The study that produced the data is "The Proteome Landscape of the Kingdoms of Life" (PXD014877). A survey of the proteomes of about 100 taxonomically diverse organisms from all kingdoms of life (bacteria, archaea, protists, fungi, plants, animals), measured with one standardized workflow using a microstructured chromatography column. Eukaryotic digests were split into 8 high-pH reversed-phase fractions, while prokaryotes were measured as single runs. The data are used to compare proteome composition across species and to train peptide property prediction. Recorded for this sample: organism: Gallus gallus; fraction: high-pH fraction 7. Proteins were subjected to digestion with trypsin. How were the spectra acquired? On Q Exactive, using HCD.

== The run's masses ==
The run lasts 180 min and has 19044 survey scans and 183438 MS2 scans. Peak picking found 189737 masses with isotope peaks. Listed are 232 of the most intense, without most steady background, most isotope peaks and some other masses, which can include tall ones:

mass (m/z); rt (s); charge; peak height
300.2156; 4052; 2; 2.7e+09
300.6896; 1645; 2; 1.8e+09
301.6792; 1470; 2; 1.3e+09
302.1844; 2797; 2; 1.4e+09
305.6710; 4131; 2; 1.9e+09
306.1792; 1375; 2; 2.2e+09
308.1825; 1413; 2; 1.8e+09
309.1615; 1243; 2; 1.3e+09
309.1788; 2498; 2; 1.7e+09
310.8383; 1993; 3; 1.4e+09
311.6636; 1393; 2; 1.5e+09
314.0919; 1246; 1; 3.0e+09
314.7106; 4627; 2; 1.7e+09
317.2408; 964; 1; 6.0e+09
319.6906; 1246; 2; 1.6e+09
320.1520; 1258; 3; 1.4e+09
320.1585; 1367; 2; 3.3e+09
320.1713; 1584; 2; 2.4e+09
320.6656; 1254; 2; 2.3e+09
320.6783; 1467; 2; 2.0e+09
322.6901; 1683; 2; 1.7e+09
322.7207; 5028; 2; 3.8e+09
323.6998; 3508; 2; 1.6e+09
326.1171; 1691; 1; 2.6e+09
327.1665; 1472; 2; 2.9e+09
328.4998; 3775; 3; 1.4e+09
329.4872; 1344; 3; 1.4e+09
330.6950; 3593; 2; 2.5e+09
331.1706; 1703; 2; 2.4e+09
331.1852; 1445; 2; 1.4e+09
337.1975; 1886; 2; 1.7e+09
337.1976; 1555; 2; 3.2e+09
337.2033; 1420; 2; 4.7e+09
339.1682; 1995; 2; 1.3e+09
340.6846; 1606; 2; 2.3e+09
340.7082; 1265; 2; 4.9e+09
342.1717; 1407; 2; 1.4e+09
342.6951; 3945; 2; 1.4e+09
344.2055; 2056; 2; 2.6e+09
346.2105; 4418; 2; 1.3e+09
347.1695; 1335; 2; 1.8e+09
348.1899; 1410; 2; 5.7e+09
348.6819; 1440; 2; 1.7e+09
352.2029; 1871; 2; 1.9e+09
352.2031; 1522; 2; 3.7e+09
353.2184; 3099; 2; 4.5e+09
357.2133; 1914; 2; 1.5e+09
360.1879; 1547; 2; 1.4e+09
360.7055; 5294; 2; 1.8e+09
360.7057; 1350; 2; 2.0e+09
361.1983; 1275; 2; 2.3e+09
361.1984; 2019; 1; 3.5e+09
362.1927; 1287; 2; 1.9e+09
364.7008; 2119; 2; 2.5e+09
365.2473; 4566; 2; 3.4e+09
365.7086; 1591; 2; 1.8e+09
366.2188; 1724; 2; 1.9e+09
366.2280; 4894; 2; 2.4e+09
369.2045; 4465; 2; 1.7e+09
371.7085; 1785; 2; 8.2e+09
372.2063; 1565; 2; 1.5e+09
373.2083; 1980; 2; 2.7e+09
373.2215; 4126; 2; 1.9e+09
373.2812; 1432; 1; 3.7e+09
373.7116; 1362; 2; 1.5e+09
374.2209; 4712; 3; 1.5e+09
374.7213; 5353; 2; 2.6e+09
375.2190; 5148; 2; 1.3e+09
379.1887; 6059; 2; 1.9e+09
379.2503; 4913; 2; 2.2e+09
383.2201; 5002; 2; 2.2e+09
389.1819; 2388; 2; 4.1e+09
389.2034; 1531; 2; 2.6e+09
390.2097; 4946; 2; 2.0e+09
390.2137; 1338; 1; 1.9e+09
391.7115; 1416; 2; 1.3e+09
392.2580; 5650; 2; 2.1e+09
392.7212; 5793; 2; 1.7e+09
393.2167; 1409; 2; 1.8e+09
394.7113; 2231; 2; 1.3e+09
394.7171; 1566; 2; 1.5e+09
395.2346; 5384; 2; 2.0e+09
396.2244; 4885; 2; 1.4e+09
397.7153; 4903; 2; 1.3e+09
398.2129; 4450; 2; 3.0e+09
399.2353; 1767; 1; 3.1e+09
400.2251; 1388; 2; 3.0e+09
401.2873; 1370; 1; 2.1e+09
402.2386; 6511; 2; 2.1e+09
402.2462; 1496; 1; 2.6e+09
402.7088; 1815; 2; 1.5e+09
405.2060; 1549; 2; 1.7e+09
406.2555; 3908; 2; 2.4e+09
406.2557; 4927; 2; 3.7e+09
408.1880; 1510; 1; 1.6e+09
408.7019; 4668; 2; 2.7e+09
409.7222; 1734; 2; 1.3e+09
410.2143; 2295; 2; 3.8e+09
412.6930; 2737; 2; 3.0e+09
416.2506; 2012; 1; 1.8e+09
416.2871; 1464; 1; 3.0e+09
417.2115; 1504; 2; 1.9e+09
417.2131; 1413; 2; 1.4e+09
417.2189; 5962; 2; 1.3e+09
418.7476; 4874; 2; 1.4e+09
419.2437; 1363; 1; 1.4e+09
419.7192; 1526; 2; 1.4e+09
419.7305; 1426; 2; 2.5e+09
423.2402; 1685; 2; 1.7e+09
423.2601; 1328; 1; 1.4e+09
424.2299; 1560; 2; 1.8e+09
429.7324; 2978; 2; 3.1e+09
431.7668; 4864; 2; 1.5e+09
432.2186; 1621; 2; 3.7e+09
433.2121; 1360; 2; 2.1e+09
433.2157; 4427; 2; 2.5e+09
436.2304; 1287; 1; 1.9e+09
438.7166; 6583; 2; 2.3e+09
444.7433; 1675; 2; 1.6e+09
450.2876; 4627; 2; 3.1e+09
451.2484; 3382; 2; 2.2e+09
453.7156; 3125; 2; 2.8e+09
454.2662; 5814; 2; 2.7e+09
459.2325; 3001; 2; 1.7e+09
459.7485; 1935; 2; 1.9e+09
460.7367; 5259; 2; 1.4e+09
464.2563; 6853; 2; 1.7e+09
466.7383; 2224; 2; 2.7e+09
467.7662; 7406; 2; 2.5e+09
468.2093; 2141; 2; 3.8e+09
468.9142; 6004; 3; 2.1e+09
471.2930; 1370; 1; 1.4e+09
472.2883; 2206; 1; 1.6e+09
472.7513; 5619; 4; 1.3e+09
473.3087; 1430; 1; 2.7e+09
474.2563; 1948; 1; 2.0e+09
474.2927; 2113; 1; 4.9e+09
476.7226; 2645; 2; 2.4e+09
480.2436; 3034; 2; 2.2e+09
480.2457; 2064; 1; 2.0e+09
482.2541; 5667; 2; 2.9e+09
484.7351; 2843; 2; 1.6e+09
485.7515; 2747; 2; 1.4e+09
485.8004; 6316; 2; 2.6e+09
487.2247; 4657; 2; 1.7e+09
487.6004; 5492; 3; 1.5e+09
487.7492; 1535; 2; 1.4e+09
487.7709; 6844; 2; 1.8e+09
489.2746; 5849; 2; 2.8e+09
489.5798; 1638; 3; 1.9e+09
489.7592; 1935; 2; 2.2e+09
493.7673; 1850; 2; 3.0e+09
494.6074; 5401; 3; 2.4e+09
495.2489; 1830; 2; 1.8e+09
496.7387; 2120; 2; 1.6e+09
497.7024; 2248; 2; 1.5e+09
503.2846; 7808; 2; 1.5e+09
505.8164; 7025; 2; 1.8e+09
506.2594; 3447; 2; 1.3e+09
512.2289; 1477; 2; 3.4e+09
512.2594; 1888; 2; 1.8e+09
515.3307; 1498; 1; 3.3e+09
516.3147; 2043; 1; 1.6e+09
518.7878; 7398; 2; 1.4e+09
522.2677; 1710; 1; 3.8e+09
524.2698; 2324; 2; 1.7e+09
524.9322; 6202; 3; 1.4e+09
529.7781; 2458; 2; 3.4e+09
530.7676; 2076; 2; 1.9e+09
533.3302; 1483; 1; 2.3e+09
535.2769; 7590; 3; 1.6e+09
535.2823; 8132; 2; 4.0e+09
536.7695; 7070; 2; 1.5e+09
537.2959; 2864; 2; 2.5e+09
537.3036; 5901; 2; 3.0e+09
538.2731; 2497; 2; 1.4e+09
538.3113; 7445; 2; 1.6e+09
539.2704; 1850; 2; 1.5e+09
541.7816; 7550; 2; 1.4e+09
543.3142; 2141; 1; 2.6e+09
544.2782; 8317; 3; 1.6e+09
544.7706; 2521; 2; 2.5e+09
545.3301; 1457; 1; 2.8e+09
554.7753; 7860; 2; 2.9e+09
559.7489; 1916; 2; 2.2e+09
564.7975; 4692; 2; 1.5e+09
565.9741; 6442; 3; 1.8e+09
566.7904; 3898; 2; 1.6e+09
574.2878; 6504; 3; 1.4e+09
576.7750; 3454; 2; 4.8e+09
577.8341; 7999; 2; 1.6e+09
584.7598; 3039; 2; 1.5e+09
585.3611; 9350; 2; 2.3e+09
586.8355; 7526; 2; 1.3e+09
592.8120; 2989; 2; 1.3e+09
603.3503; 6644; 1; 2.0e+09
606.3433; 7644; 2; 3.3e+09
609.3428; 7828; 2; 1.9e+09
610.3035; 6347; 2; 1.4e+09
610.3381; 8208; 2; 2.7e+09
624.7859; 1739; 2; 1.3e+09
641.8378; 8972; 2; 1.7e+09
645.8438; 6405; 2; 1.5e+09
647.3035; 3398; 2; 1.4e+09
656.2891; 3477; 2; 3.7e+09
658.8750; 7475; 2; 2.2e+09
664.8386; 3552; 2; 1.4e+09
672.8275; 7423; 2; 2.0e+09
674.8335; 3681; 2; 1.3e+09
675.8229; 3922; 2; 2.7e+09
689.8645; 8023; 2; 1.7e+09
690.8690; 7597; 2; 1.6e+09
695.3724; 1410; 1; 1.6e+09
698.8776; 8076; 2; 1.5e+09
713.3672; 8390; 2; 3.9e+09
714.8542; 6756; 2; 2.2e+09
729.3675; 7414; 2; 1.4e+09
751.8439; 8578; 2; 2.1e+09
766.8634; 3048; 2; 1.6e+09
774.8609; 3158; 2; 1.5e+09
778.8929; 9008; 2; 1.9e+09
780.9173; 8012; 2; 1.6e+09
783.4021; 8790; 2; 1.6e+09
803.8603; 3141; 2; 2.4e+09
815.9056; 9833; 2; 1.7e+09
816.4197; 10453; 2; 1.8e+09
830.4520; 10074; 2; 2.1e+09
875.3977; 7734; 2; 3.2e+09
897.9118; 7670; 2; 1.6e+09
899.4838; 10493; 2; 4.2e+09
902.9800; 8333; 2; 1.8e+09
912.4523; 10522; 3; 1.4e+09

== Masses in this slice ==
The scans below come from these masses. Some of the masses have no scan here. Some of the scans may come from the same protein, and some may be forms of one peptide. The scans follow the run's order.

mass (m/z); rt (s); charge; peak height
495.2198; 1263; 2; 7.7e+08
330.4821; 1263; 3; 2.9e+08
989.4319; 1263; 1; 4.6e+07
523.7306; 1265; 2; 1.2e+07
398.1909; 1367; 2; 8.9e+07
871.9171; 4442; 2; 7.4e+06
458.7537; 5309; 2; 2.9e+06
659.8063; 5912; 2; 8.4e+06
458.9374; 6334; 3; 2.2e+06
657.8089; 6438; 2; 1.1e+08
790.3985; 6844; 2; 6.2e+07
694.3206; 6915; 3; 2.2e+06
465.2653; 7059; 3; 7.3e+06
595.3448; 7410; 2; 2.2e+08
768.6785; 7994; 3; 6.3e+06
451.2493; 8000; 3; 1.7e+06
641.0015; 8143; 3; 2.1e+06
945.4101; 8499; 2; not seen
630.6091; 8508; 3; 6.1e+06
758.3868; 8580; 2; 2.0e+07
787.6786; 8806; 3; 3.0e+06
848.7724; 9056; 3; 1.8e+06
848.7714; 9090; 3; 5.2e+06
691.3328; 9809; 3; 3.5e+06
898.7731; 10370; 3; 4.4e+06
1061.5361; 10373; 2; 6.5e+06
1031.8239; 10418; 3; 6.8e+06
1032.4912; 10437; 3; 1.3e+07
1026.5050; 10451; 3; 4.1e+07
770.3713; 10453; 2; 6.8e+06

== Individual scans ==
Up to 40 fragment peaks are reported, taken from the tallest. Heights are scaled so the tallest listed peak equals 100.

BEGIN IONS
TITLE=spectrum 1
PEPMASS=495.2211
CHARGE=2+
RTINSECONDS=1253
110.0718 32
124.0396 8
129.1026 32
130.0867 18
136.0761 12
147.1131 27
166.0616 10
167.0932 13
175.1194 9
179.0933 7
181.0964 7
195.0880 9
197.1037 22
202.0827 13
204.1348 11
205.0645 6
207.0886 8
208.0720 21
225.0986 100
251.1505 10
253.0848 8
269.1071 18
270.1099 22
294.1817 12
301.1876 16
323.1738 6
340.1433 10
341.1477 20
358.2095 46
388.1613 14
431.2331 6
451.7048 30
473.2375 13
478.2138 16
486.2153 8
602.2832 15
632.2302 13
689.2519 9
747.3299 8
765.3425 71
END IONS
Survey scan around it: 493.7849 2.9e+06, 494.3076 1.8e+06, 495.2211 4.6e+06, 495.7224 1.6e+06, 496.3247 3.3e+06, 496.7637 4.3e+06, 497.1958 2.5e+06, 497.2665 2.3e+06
Plausible peptides:
1. SHYEDGPGK 0.99
Source protein: Cytochrome c oxidase subunit 7C, mitochondrial (COX7C, R4GLP0)
Annotation:
147.1131: y1
204.1348: y2
301.1876: y3
358.2095: y4
473.2375: y5
602.2832: y6
765.3425: y7
451.7048: y8++
225.0986: b2
388.1613: b3
632.2302: b5
689.2519: b6
129.1026: y1-H2O
130.0867: y1-NH3
747.3299: y7-H2O
207.0886: b2-H2O
197.1037: a2
486.2153: precursor-H2O++
270.1099: int(DGP)
110.0718: imm H
136.0761: imm Y

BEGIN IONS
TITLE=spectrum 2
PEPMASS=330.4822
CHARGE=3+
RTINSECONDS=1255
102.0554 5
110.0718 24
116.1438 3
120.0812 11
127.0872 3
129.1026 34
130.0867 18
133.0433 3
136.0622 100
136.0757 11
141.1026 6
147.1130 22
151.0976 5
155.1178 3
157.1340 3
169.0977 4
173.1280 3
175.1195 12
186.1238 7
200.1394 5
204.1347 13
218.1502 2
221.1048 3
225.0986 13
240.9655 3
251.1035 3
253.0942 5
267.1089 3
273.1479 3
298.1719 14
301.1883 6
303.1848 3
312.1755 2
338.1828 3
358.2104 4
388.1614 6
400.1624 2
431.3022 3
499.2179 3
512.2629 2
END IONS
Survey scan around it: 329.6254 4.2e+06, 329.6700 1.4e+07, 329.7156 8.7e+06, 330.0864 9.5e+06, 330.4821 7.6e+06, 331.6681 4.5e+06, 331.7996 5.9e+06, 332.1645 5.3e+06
Same neutral mass as scan 1, in a different charge state and at about the same time. Recurring here: scan 1's b2, b3, y1, y2, y3 and y4.
Plausible peptides:
1. SHYEDGPGK 0.99
Source protein: Cytochrome c oxidase subunit 7C, mitochondrial (COX7C, R4GLP0)
Annotation:
147.1130: y1
204.1347: y2
301.1883: y3
151.0976: y3++
358.2104: y4
225.0986: b2
388.1614: b3
129.1026: y1-H2O
130.0867: y1-NH3
186.1238: y2-H2O
102.0554: imm E
110.0718: imm H
136.0757: imm Y

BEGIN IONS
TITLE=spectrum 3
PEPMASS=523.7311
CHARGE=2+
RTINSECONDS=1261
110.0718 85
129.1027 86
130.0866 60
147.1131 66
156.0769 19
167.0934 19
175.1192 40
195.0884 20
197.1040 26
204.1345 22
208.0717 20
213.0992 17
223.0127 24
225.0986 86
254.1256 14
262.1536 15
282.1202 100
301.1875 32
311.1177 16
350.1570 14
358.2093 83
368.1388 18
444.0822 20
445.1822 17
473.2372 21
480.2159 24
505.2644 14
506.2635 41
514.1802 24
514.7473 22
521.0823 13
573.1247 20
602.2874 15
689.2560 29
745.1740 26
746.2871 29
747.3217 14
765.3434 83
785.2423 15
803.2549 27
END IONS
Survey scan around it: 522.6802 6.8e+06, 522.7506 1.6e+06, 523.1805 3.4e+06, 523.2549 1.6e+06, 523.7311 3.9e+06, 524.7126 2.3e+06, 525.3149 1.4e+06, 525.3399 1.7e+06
Against scan 1, the neutral mass is about 57.02 Da heavier. The peaks in common include scan 1's y1, y2, y3, y4, y5 and y7. Moved by the same mass, divided by the ion's charge: that scan's b2 to 282.1202, b3 to 445.1822, b5 to 689.2560, y8++ to 480.2159.
Plausible peptides:
1. SH(cam)YEDGPGK 0.70
2. other 0.30
Source protein: Cytochrome c oxidase subunit 7C, mitochondrial (COX7C, R4GLP0), if the peptide is right
Annotation:
147.1131: y1
204.1345: y2
301.1875: y3
358.2093: y4
473.2372: y5
765.3434: y7
480.2159: y8++
282.1202: b2
445.1822: b3
689.2560: b5
129.1027: y1-H2O
130.0866: y1-NH3
254.1256: a2
110.0718: imm H

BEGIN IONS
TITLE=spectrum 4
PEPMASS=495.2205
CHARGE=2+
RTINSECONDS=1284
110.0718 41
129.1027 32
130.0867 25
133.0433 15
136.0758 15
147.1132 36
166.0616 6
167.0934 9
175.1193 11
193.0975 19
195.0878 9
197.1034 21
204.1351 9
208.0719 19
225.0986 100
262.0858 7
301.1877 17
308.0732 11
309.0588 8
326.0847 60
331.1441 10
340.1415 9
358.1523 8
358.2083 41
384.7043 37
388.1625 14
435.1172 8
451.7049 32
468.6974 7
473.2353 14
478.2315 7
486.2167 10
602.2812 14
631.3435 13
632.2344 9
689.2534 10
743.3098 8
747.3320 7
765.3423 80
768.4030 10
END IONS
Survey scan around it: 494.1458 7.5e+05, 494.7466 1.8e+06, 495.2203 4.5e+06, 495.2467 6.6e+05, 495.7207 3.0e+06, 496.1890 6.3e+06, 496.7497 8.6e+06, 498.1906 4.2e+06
Same precursor as scan 1. The peaks in common include that scan's y1, y2, y3, y4, y5, y6, y7 and y8++.
Plausible peptides:
1. SHYEDGPGK 0.99
Source protein: Cytochrome c oxidase subunit 7C, mitochondrial (COX7C, R4GLP0)
Annotation:
147.1132: y1
204.1351: y2
301.1877: y3
358.2083: y4
473.2353: y5
602.2812: y6
765.3423: y7
451.7049: y8++
225.0986: b2
388.1625: b3
632.2344: b5
689.2534: b6
129.1027: y1-H2O
130.0867: y1-NH3
747.3320: y7-H2O
197.1034: a2
486.2167: precursor-H2O++
110.0718: imm H
136.0758: imm Y

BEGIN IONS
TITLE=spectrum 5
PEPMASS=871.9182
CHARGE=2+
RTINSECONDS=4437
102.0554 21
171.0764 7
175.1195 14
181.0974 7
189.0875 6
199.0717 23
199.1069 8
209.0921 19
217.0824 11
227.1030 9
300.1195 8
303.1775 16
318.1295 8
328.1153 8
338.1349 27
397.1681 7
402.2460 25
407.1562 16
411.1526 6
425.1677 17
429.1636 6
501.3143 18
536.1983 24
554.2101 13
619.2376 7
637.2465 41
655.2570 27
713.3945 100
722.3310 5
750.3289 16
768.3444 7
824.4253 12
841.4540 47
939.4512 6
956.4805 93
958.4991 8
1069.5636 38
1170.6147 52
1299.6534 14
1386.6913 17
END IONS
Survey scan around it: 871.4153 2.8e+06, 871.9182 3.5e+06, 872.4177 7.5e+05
Plausible peptides:
1. EPESETIDQPDVVQR with an M+1 precursor 0.99
Source protein: ARFGEF family member 3 (ARFGEF3, A0A8V0XLZ8)
Annotation:
175.1195: y1
303.1775: y2
402.2460: y3
501.3143: y4
713.3945: y6
841.4540: y7
956.4805: y8
1069.5636: y9
1170.6147: y10
1299.6534: y11
1386.6913: y12
227.1030: b2
824.4253: y7-NH3
939.4512: y8-NH3
209.0921: b2-H2O
338.1349: b3-H2O
425.1677: b4-H2O
554.2101: b5-H2O
655.2570: b6-H2O
768.3444: b7-H2O
102.0554: a1
199.1069: a2
189.0875: int(ES-CO)
199.0717: int(ES-H2O)
217.0824: int(ES)
300.1195: int(SET-H2O)
318.1295: int(SET)

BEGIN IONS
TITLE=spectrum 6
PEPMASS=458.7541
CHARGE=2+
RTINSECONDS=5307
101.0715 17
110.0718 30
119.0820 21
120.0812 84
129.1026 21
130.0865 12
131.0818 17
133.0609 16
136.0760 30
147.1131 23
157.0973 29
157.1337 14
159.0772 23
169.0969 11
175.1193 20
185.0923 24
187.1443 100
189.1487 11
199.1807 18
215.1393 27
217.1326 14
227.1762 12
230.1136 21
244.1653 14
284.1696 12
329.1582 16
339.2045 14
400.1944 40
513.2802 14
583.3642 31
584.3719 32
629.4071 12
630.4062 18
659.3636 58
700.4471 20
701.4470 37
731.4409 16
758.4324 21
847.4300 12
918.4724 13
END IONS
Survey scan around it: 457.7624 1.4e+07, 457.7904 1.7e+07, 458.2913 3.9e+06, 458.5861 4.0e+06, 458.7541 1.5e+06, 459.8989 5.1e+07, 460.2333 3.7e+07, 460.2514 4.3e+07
Plausible peptides:
1. SAVGGLAWR 0.60
2. other 0.40
Source protein: Dehydrodolichyl diphosphate synthase complex subunit NUS1 (NUS1, F1N8Y0), if the peptide is right
Annotation:
175.1193: y1
659.3636: y6
758.4324: y7
159.0772: b2
131.0818: a2

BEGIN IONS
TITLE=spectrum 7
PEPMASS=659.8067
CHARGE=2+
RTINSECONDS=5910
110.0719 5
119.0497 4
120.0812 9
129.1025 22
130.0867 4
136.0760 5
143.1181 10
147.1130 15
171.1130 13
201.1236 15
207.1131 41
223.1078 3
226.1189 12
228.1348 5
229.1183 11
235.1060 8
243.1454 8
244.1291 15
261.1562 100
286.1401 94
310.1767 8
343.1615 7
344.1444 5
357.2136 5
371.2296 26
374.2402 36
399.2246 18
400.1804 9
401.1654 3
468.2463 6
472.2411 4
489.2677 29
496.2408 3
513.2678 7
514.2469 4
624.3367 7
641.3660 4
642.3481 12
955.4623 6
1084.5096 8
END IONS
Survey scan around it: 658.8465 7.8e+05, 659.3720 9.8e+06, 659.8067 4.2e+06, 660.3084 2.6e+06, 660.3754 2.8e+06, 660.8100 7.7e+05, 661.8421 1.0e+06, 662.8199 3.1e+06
Plausible peptides:
1. SFENNW(kyn)NIYK 0.35
2. other 0.65
Source protein: ATP-dependent 6-phosphofructokinase (PFKL, F1NKB6), if the peptide is right
Annotation:
147.1130: y1
310.1767: y2
955.4623: y7
1084.5096: y8
235.1060: b2
129.1025: y1-H2O
130.0867: y1-NH3
207.1131: a2
120.0812: imm F
136.0760: imm Y

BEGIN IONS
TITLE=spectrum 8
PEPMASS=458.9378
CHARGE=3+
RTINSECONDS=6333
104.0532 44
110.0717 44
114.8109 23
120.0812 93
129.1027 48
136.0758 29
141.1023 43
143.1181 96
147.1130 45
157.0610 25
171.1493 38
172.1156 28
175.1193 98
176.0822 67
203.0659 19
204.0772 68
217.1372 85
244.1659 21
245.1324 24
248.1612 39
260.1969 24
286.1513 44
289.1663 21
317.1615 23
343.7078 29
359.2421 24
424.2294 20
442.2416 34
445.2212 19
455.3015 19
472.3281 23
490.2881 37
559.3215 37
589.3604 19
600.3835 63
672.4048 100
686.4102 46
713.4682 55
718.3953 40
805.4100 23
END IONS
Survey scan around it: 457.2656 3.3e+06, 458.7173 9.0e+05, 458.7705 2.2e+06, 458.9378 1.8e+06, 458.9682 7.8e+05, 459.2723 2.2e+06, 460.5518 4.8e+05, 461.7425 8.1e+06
Plausible peptides:
1. K(cam)VVAFSPVTELK 0.50
2. (cam)-KVVAFSPVTELK 0.20
3. other 0.30
Too few site-determining ions to place the modification firmly.
Source protein: ATP-dependent 6-phosphofructokinase (PFKL, F1NKB6), if the peptide is right
Annotation for the leading candidate:
147.1130: y1
260.1969: y2
490.2881: y4
589.3604: y5
686.4102: y6
343.7078: y6++
455.3015: b4
129.1027: y1-H2O
120.0812: imm F

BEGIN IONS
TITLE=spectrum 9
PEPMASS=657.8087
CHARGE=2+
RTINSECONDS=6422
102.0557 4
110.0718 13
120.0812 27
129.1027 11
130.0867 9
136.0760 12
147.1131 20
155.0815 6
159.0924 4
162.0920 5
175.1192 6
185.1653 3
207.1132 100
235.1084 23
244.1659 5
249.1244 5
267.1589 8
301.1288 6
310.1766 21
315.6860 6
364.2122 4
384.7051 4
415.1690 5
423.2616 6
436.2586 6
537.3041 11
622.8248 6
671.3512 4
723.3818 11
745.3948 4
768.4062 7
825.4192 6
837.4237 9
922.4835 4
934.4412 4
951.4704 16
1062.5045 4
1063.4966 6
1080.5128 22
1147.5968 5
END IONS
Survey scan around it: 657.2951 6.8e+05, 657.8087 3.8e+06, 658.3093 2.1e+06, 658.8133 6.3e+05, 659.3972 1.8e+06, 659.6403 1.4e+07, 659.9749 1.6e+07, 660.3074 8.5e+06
Plausible peptides:
1. SFENNWNIYK 0.99
Source protein: ATP-dependent 6-phosphofructokinase (PFKL, F1NKB6)
Annotation:
147.1131: y1
310.1766: y2
423.2616: y3
537.3041: y4
723.3818: y5
837.4237: y6
951.4704: y7
1080.5128: y8
235.1084: b2
129.1027: y1-H2O
130.0867: y1-NH3
934.4412: y7-NH3
1062.5045: y8-H2O
207.1132: a2
301.1288: int(NW)
102.0557: imm E
120.0812: imm F
136.0760: imm Y
159.0924: imm W

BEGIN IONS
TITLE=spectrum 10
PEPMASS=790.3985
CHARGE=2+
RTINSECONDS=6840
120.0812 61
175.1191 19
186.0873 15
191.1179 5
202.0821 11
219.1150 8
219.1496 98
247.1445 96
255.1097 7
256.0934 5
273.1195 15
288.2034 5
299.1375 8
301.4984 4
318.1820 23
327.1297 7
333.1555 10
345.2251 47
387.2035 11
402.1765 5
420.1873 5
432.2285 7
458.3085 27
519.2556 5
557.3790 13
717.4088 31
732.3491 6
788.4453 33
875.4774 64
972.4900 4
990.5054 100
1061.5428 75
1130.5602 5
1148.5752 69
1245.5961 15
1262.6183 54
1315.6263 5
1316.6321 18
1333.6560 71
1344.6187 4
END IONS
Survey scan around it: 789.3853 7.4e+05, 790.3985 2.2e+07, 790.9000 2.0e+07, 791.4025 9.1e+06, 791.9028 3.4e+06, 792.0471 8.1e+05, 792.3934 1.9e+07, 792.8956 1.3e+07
Plausible peptides:
1. VFANSADSAC(cam)VIGLR 0.99
Source protein: ATP-dependent 6-phosphofructokinase (PFKL, F1NKB6)
Annotation:
175.1191: y1
288.2034: y2
345.2251: y3
458.3085: y4
557.3790: y5
717.4088: y6
788.4453: y7
875.4774: y8
990.5054: y9
1061.5428: y10
1148.5752: y11
1262.6183: y12
1333.6560: y13
247.1445: b2
318.1820: b3
432.2285: b4
519.2556: b5
972.4900: y9-H2O
1130.5602: y11-H2O
1245.5961: y12-NH3
1316.6321: y13-NH3
732.3491: y14-NH3++
219.1496: a2
186.0873: int(AN)
191.1179: int(FA-CO)
202.0821: int(NS)
219.1150: int(FA)
255.1097: int(ANS-H2O)
273.1195: int(ANS)
333.1555: int(FAN)
420.1873: int(FANS)
120.0812: imm F

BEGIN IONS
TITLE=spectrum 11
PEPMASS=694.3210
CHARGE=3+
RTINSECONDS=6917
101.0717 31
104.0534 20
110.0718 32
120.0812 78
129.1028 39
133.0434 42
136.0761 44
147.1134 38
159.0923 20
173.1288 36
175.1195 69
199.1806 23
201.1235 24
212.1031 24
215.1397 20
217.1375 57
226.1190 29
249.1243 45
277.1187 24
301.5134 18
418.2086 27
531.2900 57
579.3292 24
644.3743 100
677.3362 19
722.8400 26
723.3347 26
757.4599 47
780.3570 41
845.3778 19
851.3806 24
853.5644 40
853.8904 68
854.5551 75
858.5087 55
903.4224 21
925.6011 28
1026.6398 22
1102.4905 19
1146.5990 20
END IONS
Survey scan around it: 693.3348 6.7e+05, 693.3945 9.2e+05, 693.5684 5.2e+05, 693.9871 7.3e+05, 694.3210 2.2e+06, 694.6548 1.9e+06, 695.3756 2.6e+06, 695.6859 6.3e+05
Plausible peptides:
1. MLGSC(cam)C(cam)PQC(cam)QTILLQDR with an M+1 precursor 0.90
Source protein: Sjoegren syndrome/scleroderma autoantigen 1 (ZNRD2, A0A8V0X0C7)
Annotation:
175.1195: y1
418.2086: y3
531.2900: y4
644.3743: y5
757.4599: y6
858.5087: y7
1146.5990: y9
217.1375: a2
101.0717: imm Q
104.0534: imm M
133.0434: imm C(cam)

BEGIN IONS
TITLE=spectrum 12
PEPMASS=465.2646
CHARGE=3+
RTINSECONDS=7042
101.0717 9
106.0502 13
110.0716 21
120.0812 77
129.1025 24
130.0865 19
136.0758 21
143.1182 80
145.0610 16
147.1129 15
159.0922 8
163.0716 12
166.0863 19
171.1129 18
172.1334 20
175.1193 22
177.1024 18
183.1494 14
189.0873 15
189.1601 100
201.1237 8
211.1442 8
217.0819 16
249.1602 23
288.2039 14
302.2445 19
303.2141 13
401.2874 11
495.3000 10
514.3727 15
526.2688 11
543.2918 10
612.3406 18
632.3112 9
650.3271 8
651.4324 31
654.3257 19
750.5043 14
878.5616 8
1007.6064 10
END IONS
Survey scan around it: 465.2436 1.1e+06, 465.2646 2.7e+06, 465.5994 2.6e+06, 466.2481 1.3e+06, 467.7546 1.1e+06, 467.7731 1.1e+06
Plausible peptides:
1. GLSEEQVHLLLR 0.99
Source protein: ARFGEF family member 3 (ARFGEF3, A0A8V0XLZ8)
Annotation:
175.1193: y1
288.2039: y2
401.2874: y3
514.3727: y4
651.4324: y5
750.5043: y6
878.5616: y7
1007.6064: y8
612.3406: y10++
171.1129: b2
495.3000: y8-H2O++
143.1182: a2
101.0717: imm Q
110.0716: imm H

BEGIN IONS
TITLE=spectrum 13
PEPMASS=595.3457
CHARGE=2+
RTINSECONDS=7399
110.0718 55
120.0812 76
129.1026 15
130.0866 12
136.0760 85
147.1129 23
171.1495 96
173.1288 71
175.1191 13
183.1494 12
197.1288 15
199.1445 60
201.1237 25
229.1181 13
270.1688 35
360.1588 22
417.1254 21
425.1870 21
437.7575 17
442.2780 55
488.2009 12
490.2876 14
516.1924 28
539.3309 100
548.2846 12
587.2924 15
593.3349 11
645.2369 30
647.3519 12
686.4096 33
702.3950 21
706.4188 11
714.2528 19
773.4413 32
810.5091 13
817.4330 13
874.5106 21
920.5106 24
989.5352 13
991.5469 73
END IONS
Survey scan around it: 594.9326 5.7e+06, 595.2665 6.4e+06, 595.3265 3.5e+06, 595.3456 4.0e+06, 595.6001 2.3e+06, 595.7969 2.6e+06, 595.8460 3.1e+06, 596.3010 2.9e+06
Plausible peptides:
1. VVAFSPVTELK 0.99
Source protein: ATP-dependent 6-phosphofructokinase (PFKL, F1NKB6)
Annotation:
147.1129: y1
490.2876: y4
686.4096: y6
773.4413: y7
920.5106: y8
991.5469: y9
199.1445: b2
129.1026: y1-H2O
130.0866: y1-NH3
171.1495: a2
120.0812: imm F

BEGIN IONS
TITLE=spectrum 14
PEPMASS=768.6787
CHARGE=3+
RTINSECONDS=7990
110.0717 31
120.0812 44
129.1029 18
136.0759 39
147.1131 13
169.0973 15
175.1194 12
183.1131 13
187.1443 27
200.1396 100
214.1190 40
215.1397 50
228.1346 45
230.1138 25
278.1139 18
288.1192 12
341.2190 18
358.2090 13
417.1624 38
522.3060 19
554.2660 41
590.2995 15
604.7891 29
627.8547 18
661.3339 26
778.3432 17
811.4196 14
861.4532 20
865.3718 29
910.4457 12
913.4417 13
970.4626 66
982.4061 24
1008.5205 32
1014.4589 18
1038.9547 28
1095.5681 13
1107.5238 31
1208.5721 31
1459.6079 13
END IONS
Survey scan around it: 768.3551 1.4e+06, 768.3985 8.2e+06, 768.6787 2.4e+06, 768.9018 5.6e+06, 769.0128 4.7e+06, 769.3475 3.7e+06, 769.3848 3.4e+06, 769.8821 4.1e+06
Plausible peptides:
1. NLLGYFHSGSESFSGDAC(cam)EVK 0.90
Source protein: ARFGEF family member 3 (ARFGEF3, A0A8V0XLZ8)
Annotation:
147.1131: y1
778.3432: y7
865.3718: y8
1459.6079: y14
982.4061: y18++
1038.9547: y19++
228.1346: b2
341.2190: b3
129.1029: y1-H2O
200.1396: a2
110.0717: imm H
120.0812: imm F
136.0759: imm Y

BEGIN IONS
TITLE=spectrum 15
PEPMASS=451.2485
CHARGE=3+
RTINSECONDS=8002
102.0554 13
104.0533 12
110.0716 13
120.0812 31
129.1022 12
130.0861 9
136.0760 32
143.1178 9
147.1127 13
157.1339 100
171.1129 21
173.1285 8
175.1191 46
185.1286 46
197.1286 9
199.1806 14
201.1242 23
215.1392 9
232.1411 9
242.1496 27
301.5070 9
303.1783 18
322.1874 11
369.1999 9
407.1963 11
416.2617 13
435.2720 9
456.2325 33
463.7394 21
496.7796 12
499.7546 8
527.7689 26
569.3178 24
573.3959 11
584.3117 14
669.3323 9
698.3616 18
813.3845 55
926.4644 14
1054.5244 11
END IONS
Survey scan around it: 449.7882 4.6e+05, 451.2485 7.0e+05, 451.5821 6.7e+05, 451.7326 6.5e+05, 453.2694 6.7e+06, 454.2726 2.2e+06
Plausible peptides:
1. ALLGALDELSHGR 0.99
Source protein: ARFGEF family member 3 (ARFGEF3, A0A8V0XLZ8)
Annotation:
175.1191: y1
232.1411: y2
369.1999: y3
456.2325: y4
569.3178: y5
698.3616: y6
813.3845: y7
407.1963: y7++
926.4644: y8
463.7394: y8++
1054.5244: y10
527.7689: y10++
584.3117: y11++
185.1286: b2
157.1339: a2
143.1178: int(LG-CO)
171.1129: int(LG)
173.1285: int(LS-CO)
201.1242: int(LS)
242.1496: int(LGA)
102.0554: imm E
110.0716: imm H

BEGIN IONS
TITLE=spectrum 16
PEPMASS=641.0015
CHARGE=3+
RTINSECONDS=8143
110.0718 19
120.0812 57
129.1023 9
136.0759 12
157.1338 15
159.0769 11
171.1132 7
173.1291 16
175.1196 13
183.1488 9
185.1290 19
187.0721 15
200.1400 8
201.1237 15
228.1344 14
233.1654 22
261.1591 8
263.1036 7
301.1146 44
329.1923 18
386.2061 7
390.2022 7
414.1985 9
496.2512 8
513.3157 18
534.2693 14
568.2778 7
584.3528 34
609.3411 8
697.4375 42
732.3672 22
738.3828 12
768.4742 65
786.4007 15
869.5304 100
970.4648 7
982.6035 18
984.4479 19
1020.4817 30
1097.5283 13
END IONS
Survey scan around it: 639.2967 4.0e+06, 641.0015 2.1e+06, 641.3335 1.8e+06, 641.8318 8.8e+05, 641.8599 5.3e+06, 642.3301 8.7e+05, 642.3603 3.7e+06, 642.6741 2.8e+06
Plausible peptides:
1. INVLGHLQQ(deam)GGAPTPFDR 0.20
2. INVLGHLQ(deam)QGGAPTPFDR 0.20
3. other 0.60
Too few site-determining ions to place the modification firmly.
Source protein: ATP-dependent 6-phosphofructokinase (PFKL, F1NKB6), if the peptide is right
Annotation for the leading candidate:
175.1196: y1
534.2693: y4
732.3672: y6
228.1344: b2
200.1400: a2
110.0718: imm H
120.0812: imm F

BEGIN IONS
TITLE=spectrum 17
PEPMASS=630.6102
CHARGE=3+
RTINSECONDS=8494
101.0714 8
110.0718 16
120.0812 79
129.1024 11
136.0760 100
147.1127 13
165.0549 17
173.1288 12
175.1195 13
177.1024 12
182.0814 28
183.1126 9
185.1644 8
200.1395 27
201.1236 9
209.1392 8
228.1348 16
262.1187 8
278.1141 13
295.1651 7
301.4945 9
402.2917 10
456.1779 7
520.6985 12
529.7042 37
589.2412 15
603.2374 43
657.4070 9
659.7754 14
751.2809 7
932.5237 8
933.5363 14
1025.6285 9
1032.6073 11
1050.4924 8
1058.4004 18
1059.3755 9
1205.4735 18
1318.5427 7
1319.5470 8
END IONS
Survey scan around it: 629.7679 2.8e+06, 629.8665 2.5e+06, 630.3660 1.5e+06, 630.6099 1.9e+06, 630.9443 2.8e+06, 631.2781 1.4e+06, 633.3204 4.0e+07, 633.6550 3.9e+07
Plausible peptides:
1. C(cam)HEHYTTEFLYNLY 0.85
2. other 0.15
Source protein: ATP-dependent 6-phosphofructokinase (PFKL, F1NKB6)
Annotation:
182.0814: y1
295.1651: y2
1058.4004: b8
529.7042: b8++
1205.4735: b9
603.2374: b9++
1318.5427: b10
659.7754: b10++
456.1779: b7-H2O++
520.6985: b8-H2O++
200.1395: int(NL-CO)
228.1348: int(NL)
278.1141: int(YN)
110.0718: imm H
120.0812: imm F
136.0760: imm Y
1319.5470: b10 isotope

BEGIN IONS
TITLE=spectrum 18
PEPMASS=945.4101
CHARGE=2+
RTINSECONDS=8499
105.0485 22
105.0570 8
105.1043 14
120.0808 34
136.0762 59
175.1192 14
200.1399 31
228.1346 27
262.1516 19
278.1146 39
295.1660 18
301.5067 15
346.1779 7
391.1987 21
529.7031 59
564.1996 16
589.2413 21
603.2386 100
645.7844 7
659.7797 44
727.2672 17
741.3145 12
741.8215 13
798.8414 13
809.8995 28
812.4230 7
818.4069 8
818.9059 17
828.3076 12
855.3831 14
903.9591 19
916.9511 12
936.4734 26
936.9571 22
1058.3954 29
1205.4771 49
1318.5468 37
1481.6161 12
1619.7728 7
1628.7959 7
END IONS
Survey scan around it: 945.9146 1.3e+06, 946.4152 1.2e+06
Same neutral mass as scan 17, in a different charge state and at about the same time. Shared peaks include scan 17's b8, b8++, b9, b9++, b10, b10++ and y2.
Plausible peptides:
1. C(cam)HEHYTTEFLYNLY 0.99
Source protein: ATP-dependent 6-phosphofructokinase (PFKL, F1NKB6)
Annotation:
295.1660: y2
564.1996: b4
727.2672: b5
828.3076: b6
1058.3954: b8
529.7031: b8++
1205.4771: b9
603.2386: b9++
1318.5468: b10
659.7797: b10++
1481.6161: b11
741.3145: b11++
391.1987: y3-H2O
200.1399: int(NL-CO)
228.1346: int(NL)
278.1146: int(YN)
120.0808: imm F
136.0762: imm Y
741.8215: b11++ isotope

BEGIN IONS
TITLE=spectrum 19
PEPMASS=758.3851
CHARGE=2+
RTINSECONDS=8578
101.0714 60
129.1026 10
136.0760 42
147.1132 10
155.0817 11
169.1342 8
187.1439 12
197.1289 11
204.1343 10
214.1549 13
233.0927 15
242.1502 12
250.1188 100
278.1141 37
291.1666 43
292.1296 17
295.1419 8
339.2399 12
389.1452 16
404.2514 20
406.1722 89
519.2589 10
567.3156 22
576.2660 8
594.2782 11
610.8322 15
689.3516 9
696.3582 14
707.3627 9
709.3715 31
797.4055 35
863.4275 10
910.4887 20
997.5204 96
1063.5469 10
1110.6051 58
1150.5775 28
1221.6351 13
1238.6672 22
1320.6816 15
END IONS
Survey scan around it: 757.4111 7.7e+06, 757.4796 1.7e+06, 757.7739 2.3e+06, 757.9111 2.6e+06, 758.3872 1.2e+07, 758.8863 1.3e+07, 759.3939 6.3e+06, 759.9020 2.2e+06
Plausible peptides:
1. NYQISLTEYISGK 0.99
Source protein: ATP-dependent 6-phosphofructokinase (PFKL, F1NKB6)
Annotation:
147.1132: y1
204.1343: y2
291.1666: y3
404.2514: y4
567.3156: y5
696.3582: y6
797.4055: y7
910.4887: y8
997.5204: y9
1110.6051: y10
1238.6672: y11
278.1141: b2
406.1722: b3
519.2589: b4
129.1026: y1-H2O
1221.6351: y11-NH3
610.8322: y11-H2O++
389.1452: b3-NH3
250.1188: a2
214.1549: int(QI-CO)
242.1502: int(QI)
292.1296: int(YQ)
101.0714: imm Q
136.0760: imm Y

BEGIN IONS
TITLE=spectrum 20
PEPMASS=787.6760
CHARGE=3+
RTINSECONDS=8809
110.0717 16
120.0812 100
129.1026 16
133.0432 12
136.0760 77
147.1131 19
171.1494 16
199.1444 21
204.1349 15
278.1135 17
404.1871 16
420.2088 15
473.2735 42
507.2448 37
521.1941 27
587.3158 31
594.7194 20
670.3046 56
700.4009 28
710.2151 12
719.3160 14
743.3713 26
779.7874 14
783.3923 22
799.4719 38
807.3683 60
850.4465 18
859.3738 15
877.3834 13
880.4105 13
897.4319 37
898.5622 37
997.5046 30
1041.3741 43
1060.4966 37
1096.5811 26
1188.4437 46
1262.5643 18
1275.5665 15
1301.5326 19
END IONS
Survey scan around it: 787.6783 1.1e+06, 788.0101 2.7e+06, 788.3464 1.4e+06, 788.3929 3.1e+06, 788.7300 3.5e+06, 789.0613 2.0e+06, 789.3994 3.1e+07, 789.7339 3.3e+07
Plausible peptides:
1. C(pyrocam)HEHYTTEFLYNLYSSEGK 0.65
2. other 0.35
Source protein: ATP-dependent 6-phosphofructokinase (PFKL, F1NKB6), if the peptide is right
Annotation:
147.1131: y1
204.1349: y2
420.2088: y4
507.2448: y5
670.3046: y6
783.3923: y7
897.4319: y8
1060.4966: y9
1041.3741: b8
521.1941: b8++
1188.4437: b9
594.7194: b9++
1301.5326: b10
129.1026: y1-H2O
880.4105: y8-NH3
278.1135: int(YN)
110.0717: imm H
120.0812: imm F
136.0760: imm Y

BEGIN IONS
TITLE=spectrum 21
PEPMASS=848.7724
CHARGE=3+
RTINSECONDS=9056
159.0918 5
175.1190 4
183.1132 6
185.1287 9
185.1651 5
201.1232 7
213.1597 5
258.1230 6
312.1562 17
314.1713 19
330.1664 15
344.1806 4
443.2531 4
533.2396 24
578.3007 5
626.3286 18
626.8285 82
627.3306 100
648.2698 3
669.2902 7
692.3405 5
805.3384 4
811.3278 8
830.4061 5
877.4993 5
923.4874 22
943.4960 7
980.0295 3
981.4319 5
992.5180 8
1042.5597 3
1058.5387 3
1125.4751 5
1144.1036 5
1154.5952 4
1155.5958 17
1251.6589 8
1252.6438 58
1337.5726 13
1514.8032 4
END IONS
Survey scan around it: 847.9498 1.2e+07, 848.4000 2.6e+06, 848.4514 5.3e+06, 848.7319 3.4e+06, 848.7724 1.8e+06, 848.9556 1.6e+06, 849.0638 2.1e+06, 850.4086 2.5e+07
Plausible peptides:
1. WAAQELPPHPTAEGSAQLC(cam)VLIR 0.60
2. other 0.40
Source protein: Sjoegren syndrome/scleroderma autoantigen 1 (ZNRD2, A0A8V0X0C7), if the peptide is right
Annotation:
175.1190: y1
1514.8032: y14
923.4874: y17++
980.0295: y18++
1144.1036: y21++
258.1230: b2
159.0918: imm W

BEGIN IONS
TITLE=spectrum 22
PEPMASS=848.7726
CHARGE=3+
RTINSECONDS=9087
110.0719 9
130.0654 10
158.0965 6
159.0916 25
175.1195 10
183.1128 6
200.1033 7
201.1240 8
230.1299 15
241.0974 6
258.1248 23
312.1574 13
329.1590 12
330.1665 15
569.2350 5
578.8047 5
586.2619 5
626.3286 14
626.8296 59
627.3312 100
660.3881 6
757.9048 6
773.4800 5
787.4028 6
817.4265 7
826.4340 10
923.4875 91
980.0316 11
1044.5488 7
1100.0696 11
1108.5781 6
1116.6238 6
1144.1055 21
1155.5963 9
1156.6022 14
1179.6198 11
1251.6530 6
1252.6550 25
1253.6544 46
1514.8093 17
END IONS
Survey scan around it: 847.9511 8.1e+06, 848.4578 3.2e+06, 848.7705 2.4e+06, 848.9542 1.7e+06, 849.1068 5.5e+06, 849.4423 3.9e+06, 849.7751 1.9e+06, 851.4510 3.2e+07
Plausible peptides:
1. WAAQELPPHPTAEGSAQLC(cam)VLIR 0.99
Source protein: Sjoegren syndrome/scleroderma autoantigen 1 (ZNRD2, A0A8V0X0C7)
Annotation:
175.1195: y1
660.3881: y5
773.4800: y6
1116.6238: y10
1514.8093: y14
757.9048: y14++
826.4340: y15++
923.4875: y17++
980.0316: y18++
1044.5488: y19++
1108.5781: y20++
1144.1055: y21++
1179.6198: y22++
258.1248: b2
329.1590: b3
586.2619: b5
817.4265: y15-H2O++
1100.0696: y20-NH3++
569.2350: b5-NH3
230.1299: a2
200.1033: int(AQ)
110.0719: imm H
159.0916: imm W

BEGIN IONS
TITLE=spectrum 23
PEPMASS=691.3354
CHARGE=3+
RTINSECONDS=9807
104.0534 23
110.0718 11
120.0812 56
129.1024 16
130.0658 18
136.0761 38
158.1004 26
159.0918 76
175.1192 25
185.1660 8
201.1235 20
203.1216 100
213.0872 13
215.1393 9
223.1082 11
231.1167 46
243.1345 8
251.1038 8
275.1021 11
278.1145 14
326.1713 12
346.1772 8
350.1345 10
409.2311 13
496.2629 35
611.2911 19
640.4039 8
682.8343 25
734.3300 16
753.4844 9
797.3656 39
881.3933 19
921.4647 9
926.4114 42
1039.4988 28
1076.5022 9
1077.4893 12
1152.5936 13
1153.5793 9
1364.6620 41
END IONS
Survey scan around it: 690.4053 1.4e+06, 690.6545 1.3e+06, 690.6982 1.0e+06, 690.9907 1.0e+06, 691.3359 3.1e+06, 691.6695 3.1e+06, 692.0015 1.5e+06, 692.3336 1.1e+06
Plausible peptides:
1. MVLSYNPDLLEWDSPHR 0.99
Source protein: PHD finger protein 19 (PHF19, A0A8V1AC69)
Annotation:
175.1192: y1
409.2311: y3
496.2629: y4
611.2911: y5
797.3656: y6
926.4114: y7
1039.4988: y8
1364.6620: y11
682.8343: y11++
231.1167: b2
203.1216: a2
201.1235: int(LS)
213.0872: int(PD)
215.1393: int(LE-CO)
223.1082: int(SY-CO)
243.1345: int(LE)
251.1038: int(SY)
278.1145: int(YN)
326.1713: int(PDL)
104.0534: imm M
110.0718: imm H
136.0761: imm Y
159.0918: imm W

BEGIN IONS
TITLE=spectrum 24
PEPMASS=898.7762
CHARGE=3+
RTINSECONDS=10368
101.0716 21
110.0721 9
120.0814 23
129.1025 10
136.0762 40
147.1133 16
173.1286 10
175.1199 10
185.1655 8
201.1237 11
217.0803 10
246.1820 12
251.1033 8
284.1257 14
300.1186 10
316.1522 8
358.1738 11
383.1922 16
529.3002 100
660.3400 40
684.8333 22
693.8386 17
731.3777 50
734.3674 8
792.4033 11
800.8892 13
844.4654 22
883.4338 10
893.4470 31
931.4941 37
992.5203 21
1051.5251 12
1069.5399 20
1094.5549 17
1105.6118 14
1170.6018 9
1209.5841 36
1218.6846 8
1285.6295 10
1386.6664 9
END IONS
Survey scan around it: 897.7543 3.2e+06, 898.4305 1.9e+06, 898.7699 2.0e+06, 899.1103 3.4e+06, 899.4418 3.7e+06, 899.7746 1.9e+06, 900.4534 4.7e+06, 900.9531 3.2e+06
Plausible peptides:
1. ASQAQLFHSVTDTVDYSLAMPGEVK 0.99
Source protein: ARFGEF family member 3 (ARFGEF3, A0A8V0XLZ8)
Annotation:
147.1133: y1
246.1820: y2
529.3002: y5
660.3400: y6
731.3777: y7
844.4654: y8
931.4941: y9
1094.5549: y10
1209.5841: y11
358.1738: b4
1069.5399: b10
1170.6018: b11
1285.6295: b12
1386.6664: b13
693.8386: b13++
800.8892: b15++
129.1025: y1-H2O
1051.5251: b10-H2O
684.8333: b13-H2O++
734.3674: b14-H2O++
173.1286: int(VT-CO)
201.1237: int(VT)
217.0803: int(TD)
251.1033: int(YS)
284.1257: int(PGE)
316.1522: int(VTD)
383.1922: int(PGEV)
101.0716: imm Q
110.0721: imm H
120.0814: imm F
136.0762: imm Y

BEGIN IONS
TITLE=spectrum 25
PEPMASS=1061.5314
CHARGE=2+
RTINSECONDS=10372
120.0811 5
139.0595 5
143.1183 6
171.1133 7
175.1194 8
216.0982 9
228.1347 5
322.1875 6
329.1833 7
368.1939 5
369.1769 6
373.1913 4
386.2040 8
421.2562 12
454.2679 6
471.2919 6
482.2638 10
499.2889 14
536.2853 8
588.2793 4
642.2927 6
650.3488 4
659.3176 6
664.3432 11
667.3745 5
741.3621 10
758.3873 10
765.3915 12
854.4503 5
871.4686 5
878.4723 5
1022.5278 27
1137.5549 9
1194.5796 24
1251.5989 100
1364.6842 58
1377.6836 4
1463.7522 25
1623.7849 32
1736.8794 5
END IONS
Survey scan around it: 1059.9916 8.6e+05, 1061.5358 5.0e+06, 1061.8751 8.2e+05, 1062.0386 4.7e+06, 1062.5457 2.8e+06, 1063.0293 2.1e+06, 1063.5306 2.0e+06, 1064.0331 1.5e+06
Plausible peptides:
1. GITNLC(cam)VIGGDGSLTGADVFR 0.99
Source protein: ATP-dependent 6-phosphofructokinase (PFKL, F1NKB6)
Annotation:
175.1194: y1
322.1875: y2
421.2562: y3
536.2853: y4
664.3432: y6
765.3915: y7
878.4723: y8
1022.5278: y10
1137.5549: y11
1194.5796: y12
1251.5989: y13
1364.6842: y14
1463.7522: y15
1623.7849: y16
1736.8794: y17
171.1133: b2
386.2040: b4
499.2889: b5
659.3176: b6
758.3873: b7
871.4686: b8
368.1939: b4-H2O
369.1769: b4-NH3
482.2638: b5-NH3
642.2927: b6-NH3
741.3621: b7-NH3
854.4503: b8-NH3
143.1183: a2
471.2919: a5
216.0982: int(TN)
228.1347: int(NL)
329.1833: int(ITN)
373.1913: int(LC(cam)V)
120.0811: imm F

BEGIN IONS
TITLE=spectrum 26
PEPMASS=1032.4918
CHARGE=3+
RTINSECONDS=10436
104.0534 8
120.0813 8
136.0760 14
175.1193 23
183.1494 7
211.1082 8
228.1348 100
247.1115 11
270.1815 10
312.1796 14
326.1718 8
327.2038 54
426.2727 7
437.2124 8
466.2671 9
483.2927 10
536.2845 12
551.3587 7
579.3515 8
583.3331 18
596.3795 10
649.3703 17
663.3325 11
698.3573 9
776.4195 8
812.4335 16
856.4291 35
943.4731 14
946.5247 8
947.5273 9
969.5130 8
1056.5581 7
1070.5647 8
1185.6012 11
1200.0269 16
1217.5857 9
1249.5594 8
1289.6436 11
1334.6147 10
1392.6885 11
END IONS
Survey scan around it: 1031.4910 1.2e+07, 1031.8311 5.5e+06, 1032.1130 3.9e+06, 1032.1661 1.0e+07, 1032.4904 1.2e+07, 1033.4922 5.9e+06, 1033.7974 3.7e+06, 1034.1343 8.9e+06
Plausible peptides:
1. LNVVGLVGSIDNDFC(cam)GTDM(ox)TIGTDSALHR with an M+2 precursor 0.99
Source protein: ATP-dependent 6-phosphofructokinase (PFKL, F1NKB6)
Annotation:
175.1193: y1
312.1796: y2
583.3331: y5
698.3573: y6
856.4291: y8
969.5130: y9
1070.5647: y10
1217.5857: y11
1200.0269: y22++
1249.5594: y23++
1334.6147: y25++
228.1348: b2
327.2038: b3
426.2727: b4
483.2927: b5
596.3795: b6
211.1082: b2-NH3
466.2671: b5-NH3
579.3515: b6-NH3
270.1815: int(VGL)
104.0534: imm M
120.0813: imm F

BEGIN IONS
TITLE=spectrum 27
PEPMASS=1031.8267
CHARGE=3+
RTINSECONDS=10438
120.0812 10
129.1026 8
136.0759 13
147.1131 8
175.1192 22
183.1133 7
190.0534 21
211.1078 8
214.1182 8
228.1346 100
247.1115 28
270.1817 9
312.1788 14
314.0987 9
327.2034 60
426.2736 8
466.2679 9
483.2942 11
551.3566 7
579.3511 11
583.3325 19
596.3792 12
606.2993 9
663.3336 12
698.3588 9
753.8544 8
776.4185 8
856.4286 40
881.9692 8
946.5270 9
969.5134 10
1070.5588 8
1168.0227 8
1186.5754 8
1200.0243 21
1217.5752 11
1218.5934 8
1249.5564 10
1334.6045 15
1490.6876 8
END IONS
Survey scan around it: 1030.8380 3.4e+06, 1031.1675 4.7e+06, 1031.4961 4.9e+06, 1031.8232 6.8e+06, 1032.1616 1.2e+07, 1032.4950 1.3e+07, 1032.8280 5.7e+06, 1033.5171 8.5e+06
Plausible peptides:
1. LNVVGLVGSIDNDFC(cam)GTDM(ox)TIGTDSALHR 0.99
Source protein: ATP-dependent 6-phosphofructokinase (PFKL, F1NKB6)
Annotation:
175.1192: y1
312.1788: y2
583.3325: y5
698.3588: y6
856.4286: y8
969.5134: y9
1070.5588: y10
1490.6876: y14
1200.0243: y22++
1249.5564: y23++
1334.6045: y25++
228.1346: b2
327.2034: b3
426.2736: b4
483.2942: b5
596.3792: b6
1168.0227: y22-CH4SO++
211.1078: b2-NH3
466.2679: b5-NH3
579.3511: b6-NH3
214.1182: int(NV)
270.1817: int(VGL)
120.0812: imm F

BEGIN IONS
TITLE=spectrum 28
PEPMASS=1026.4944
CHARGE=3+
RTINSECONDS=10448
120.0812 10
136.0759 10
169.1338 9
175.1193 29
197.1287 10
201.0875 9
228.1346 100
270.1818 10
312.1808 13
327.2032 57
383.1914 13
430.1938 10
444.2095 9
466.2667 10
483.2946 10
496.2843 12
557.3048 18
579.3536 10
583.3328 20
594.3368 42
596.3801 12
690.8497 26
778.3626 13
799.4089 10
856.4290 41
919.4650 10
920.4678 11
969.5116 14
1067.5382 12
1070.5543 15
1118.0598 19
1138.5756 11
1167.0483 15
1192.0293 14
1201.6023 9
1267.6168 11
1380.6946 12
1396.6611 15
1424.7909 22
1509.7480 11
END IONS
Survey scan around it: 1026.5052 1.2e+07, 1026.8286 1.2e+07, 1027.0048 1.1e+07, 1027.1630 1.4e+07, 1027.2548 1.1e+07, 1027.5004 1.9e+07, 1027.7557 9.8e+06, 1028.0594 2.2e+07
Relative to scan 27, this peptide measures about 16.00 Da lighter. The peaks in common include that scan's b5, b6, y1, y2, y5, y8, y9 and y10. Moved by the same mass, divided by the ion's charge: scan 27's y22++ to 1192.0293.
Plausible peptides:
1. LNVVGLVGSIDNDFC(cam)GTDMTIGTDSALHR 0.90
Source protein: ATP-dependent 6-phosphofructokinase (PFKL, F1NKB6)
Annotation:
175.1193: y1
312.1808: y2
583.3328: y5
799.4089: y7
856.4290: y8
969.5116: y9
1070.5543: y10
1201.6023: y11
1192.0293: y22++
228.1346: b2
327.2032: b3
483.2946: b5
596.3801: b6
466.2667: b5-NH3
579.3536: b6-NH3
270.1818: int(VGL)
430.1938: int(SIDN)
120.0812: imm F

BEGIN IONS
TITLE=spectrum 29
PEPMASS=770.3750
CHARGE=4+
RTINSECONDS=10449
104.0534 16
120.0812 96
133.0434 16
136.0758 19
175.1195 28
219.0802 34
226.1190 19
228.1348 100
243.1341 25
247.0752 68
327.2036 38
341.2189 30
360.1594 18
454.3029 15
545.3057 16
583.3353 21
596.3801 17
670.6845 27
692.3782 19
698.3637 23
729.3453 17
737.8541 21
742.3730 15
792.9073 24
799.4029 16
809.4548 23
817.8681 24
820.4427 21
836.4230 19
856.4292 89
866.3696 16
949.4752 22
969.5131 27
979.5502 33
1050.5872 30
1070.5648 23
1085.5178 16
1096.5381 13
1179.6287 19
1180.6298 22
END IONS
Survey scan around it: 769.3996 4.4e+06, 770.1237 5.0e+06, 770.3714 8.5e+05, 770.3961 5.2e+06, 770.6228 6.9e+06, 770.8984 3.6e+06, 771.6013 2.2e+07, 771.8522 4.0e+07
Plausible peptides:
1. LNVVGLVGSIDNDFC(cam)GTDMTIGTDSALHR with an M+1 precursor 0.90
Source protein: ATP-dependent 6-phosphofructokinase (PFKL, F1NKB6)
Annotation:
175.1195: y1
583.3353: y5
698.3637: y6
799.4029: y7
856.4292: y8
969.5131: y9
1070.5648: y10
737.8541: y14++
817.8681: y15++
228.1348: b2
327.2036: b3
596.3801: b6
729.3453: y14-NH3++
1050.5872: b11-NH3
219.0802: int(DM-CO)
247.0752: int(DM)
104.0534: imm M
120.0812: imm F
133.0434: imm C(cam)

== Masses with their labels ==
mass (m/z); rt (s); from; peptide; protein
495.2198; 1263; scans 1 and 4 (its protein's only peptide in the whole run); SHYEDGPGK; COX7C (rests on one peptide)
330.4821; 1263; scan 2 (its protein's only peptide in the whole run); SHYEDGPGK; COX7C (rests on one peptide)
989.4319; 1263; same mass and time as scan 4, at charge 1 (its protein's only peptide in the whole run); SHYEDGPGK; COX7C (rests on one peptide)
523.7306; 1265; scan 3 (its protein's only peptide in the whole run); SH(cam)YEDGPGK (uncertain); COX7C, if the peptide is right (rests on one peptide)
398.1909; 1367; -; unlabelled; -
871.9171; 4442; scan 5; EPESETIDQPDVVQR with an M+1 precursor; ARFGEF3
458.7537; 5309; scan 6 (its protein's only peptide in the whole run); SAVGGLAWR (uncertain); NUS1, if the peptide is right (rests on one peptide)
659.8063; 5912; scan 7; SFENNW(kyn)NIYK (only a guess); PFKL, if the peptide is right
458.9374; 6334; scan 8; K(cam)VVAFSPVTELK (uncertain); PFKL, if the peptide is right
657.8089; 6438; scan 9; SFENNWNIYK; PFKL
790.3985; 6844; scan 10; VFANSADSAC(cam)VIGLR; PFKL
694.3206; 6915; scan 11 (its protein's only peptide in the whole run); MLGSC(cam)C(cam)PQC(cam)QTILLQDR with an M+1 precursor; ZNRD2 (rests on one peptide)
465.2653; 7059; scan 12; GLSEEQVHLLLR; ARFGEF3
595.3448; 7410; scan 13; VVAFSPVTELK; PFKL
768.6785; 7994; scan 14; NLLGYFHSGSESFSGDAC(cam)EVK; ARFGEF3
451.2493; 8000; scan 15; ALLGALDELSHGR; ARFGEF3
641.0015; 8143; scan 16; INVLGHLQQ(deam)GGAPTPFDR (only a guess); PFKL, if the peptide is right
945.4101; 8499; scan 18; C(cam)HEHYTTEFLYNLY; PFKL
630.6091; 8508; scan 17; C(cam)HEHYTTEFLYNLY; PFKL
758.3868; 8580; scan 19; NYQISLTEYISGK; PFKL
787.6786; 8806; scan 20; C(pyrocam)HEHYTTEFLYNLYSSEGK (uncertain); PFKL, if the peptide is right
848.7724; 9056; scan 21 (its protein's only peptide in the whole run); WAAQELPPHPTAEGSAQLC(cam)VLIR (uncertain); ZNRD2, if the peptide is right (rests on one peptide)
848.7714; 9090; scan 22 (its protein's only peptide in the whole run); WAAQELPPHPTAEGSAQLC(cam)VLIR; ZNRD2 (rests on one peptide)
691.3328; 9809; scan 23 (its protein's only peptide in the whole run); MVLSYNPDLLEWDSPHR; PHF19 (rests on one peptide)
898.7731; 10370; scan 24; ASQAQLFHSVTDTVDYSLAMPGEVK; ARFGEF3
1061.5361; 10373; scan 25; GITNLC(cam)VIGGDGSLTGADVFR; PFKL
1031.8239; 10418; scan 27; LNVVGLVGSIDNDFC(cam)GTDM(ox)TIGTDSALHR; PFKL
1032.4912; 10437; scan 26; LNVVGLVGSIDNDFC(cam)GTDM(ox)TIGTDSALHR with an M+2 precursor; PFKL
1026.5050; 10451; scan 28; LNVVGLVGSIDNDFC(cam)GTDMTIGTDSALHR; PFKL
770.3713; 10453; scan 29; LNVVGLVGSIDNDFC(cam)GTDMTIGTDSALHR with an M+1 precursor; PFKL

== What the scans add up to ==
- Scans 5, 12, 14, 15 and 24: 5 peptides of ARFGEF family member 3 (ARFGEF3, A0A8V0XLZ8). These scans cover residues 473-497, 592-606, 1186-1210 and 1663-1683 of its 2221 residues.
- Scans 9, 10, 13, 17, 18, 19, 25, 26, 27, 28 and 29: 7 peptides of ATP-dependent 6-phosphofructokinase (PFKL, F1NKB6). These scans cover residues 109-129, 156-184, 377-386, 630-643, 699-713, 716-726 and 753-765 of its 780 residues. Scans 7, 8, 16 and 20 may belong here too.
- Scans 11 and 22: 2 peptides of Sjoegren syndrome/scleroderma autoantigen 1 (ZNRD2, A0A8V0X0C7). These scans cover residues 41-57 and 153-175 of its 205 residues. Scan 21 may belong here too.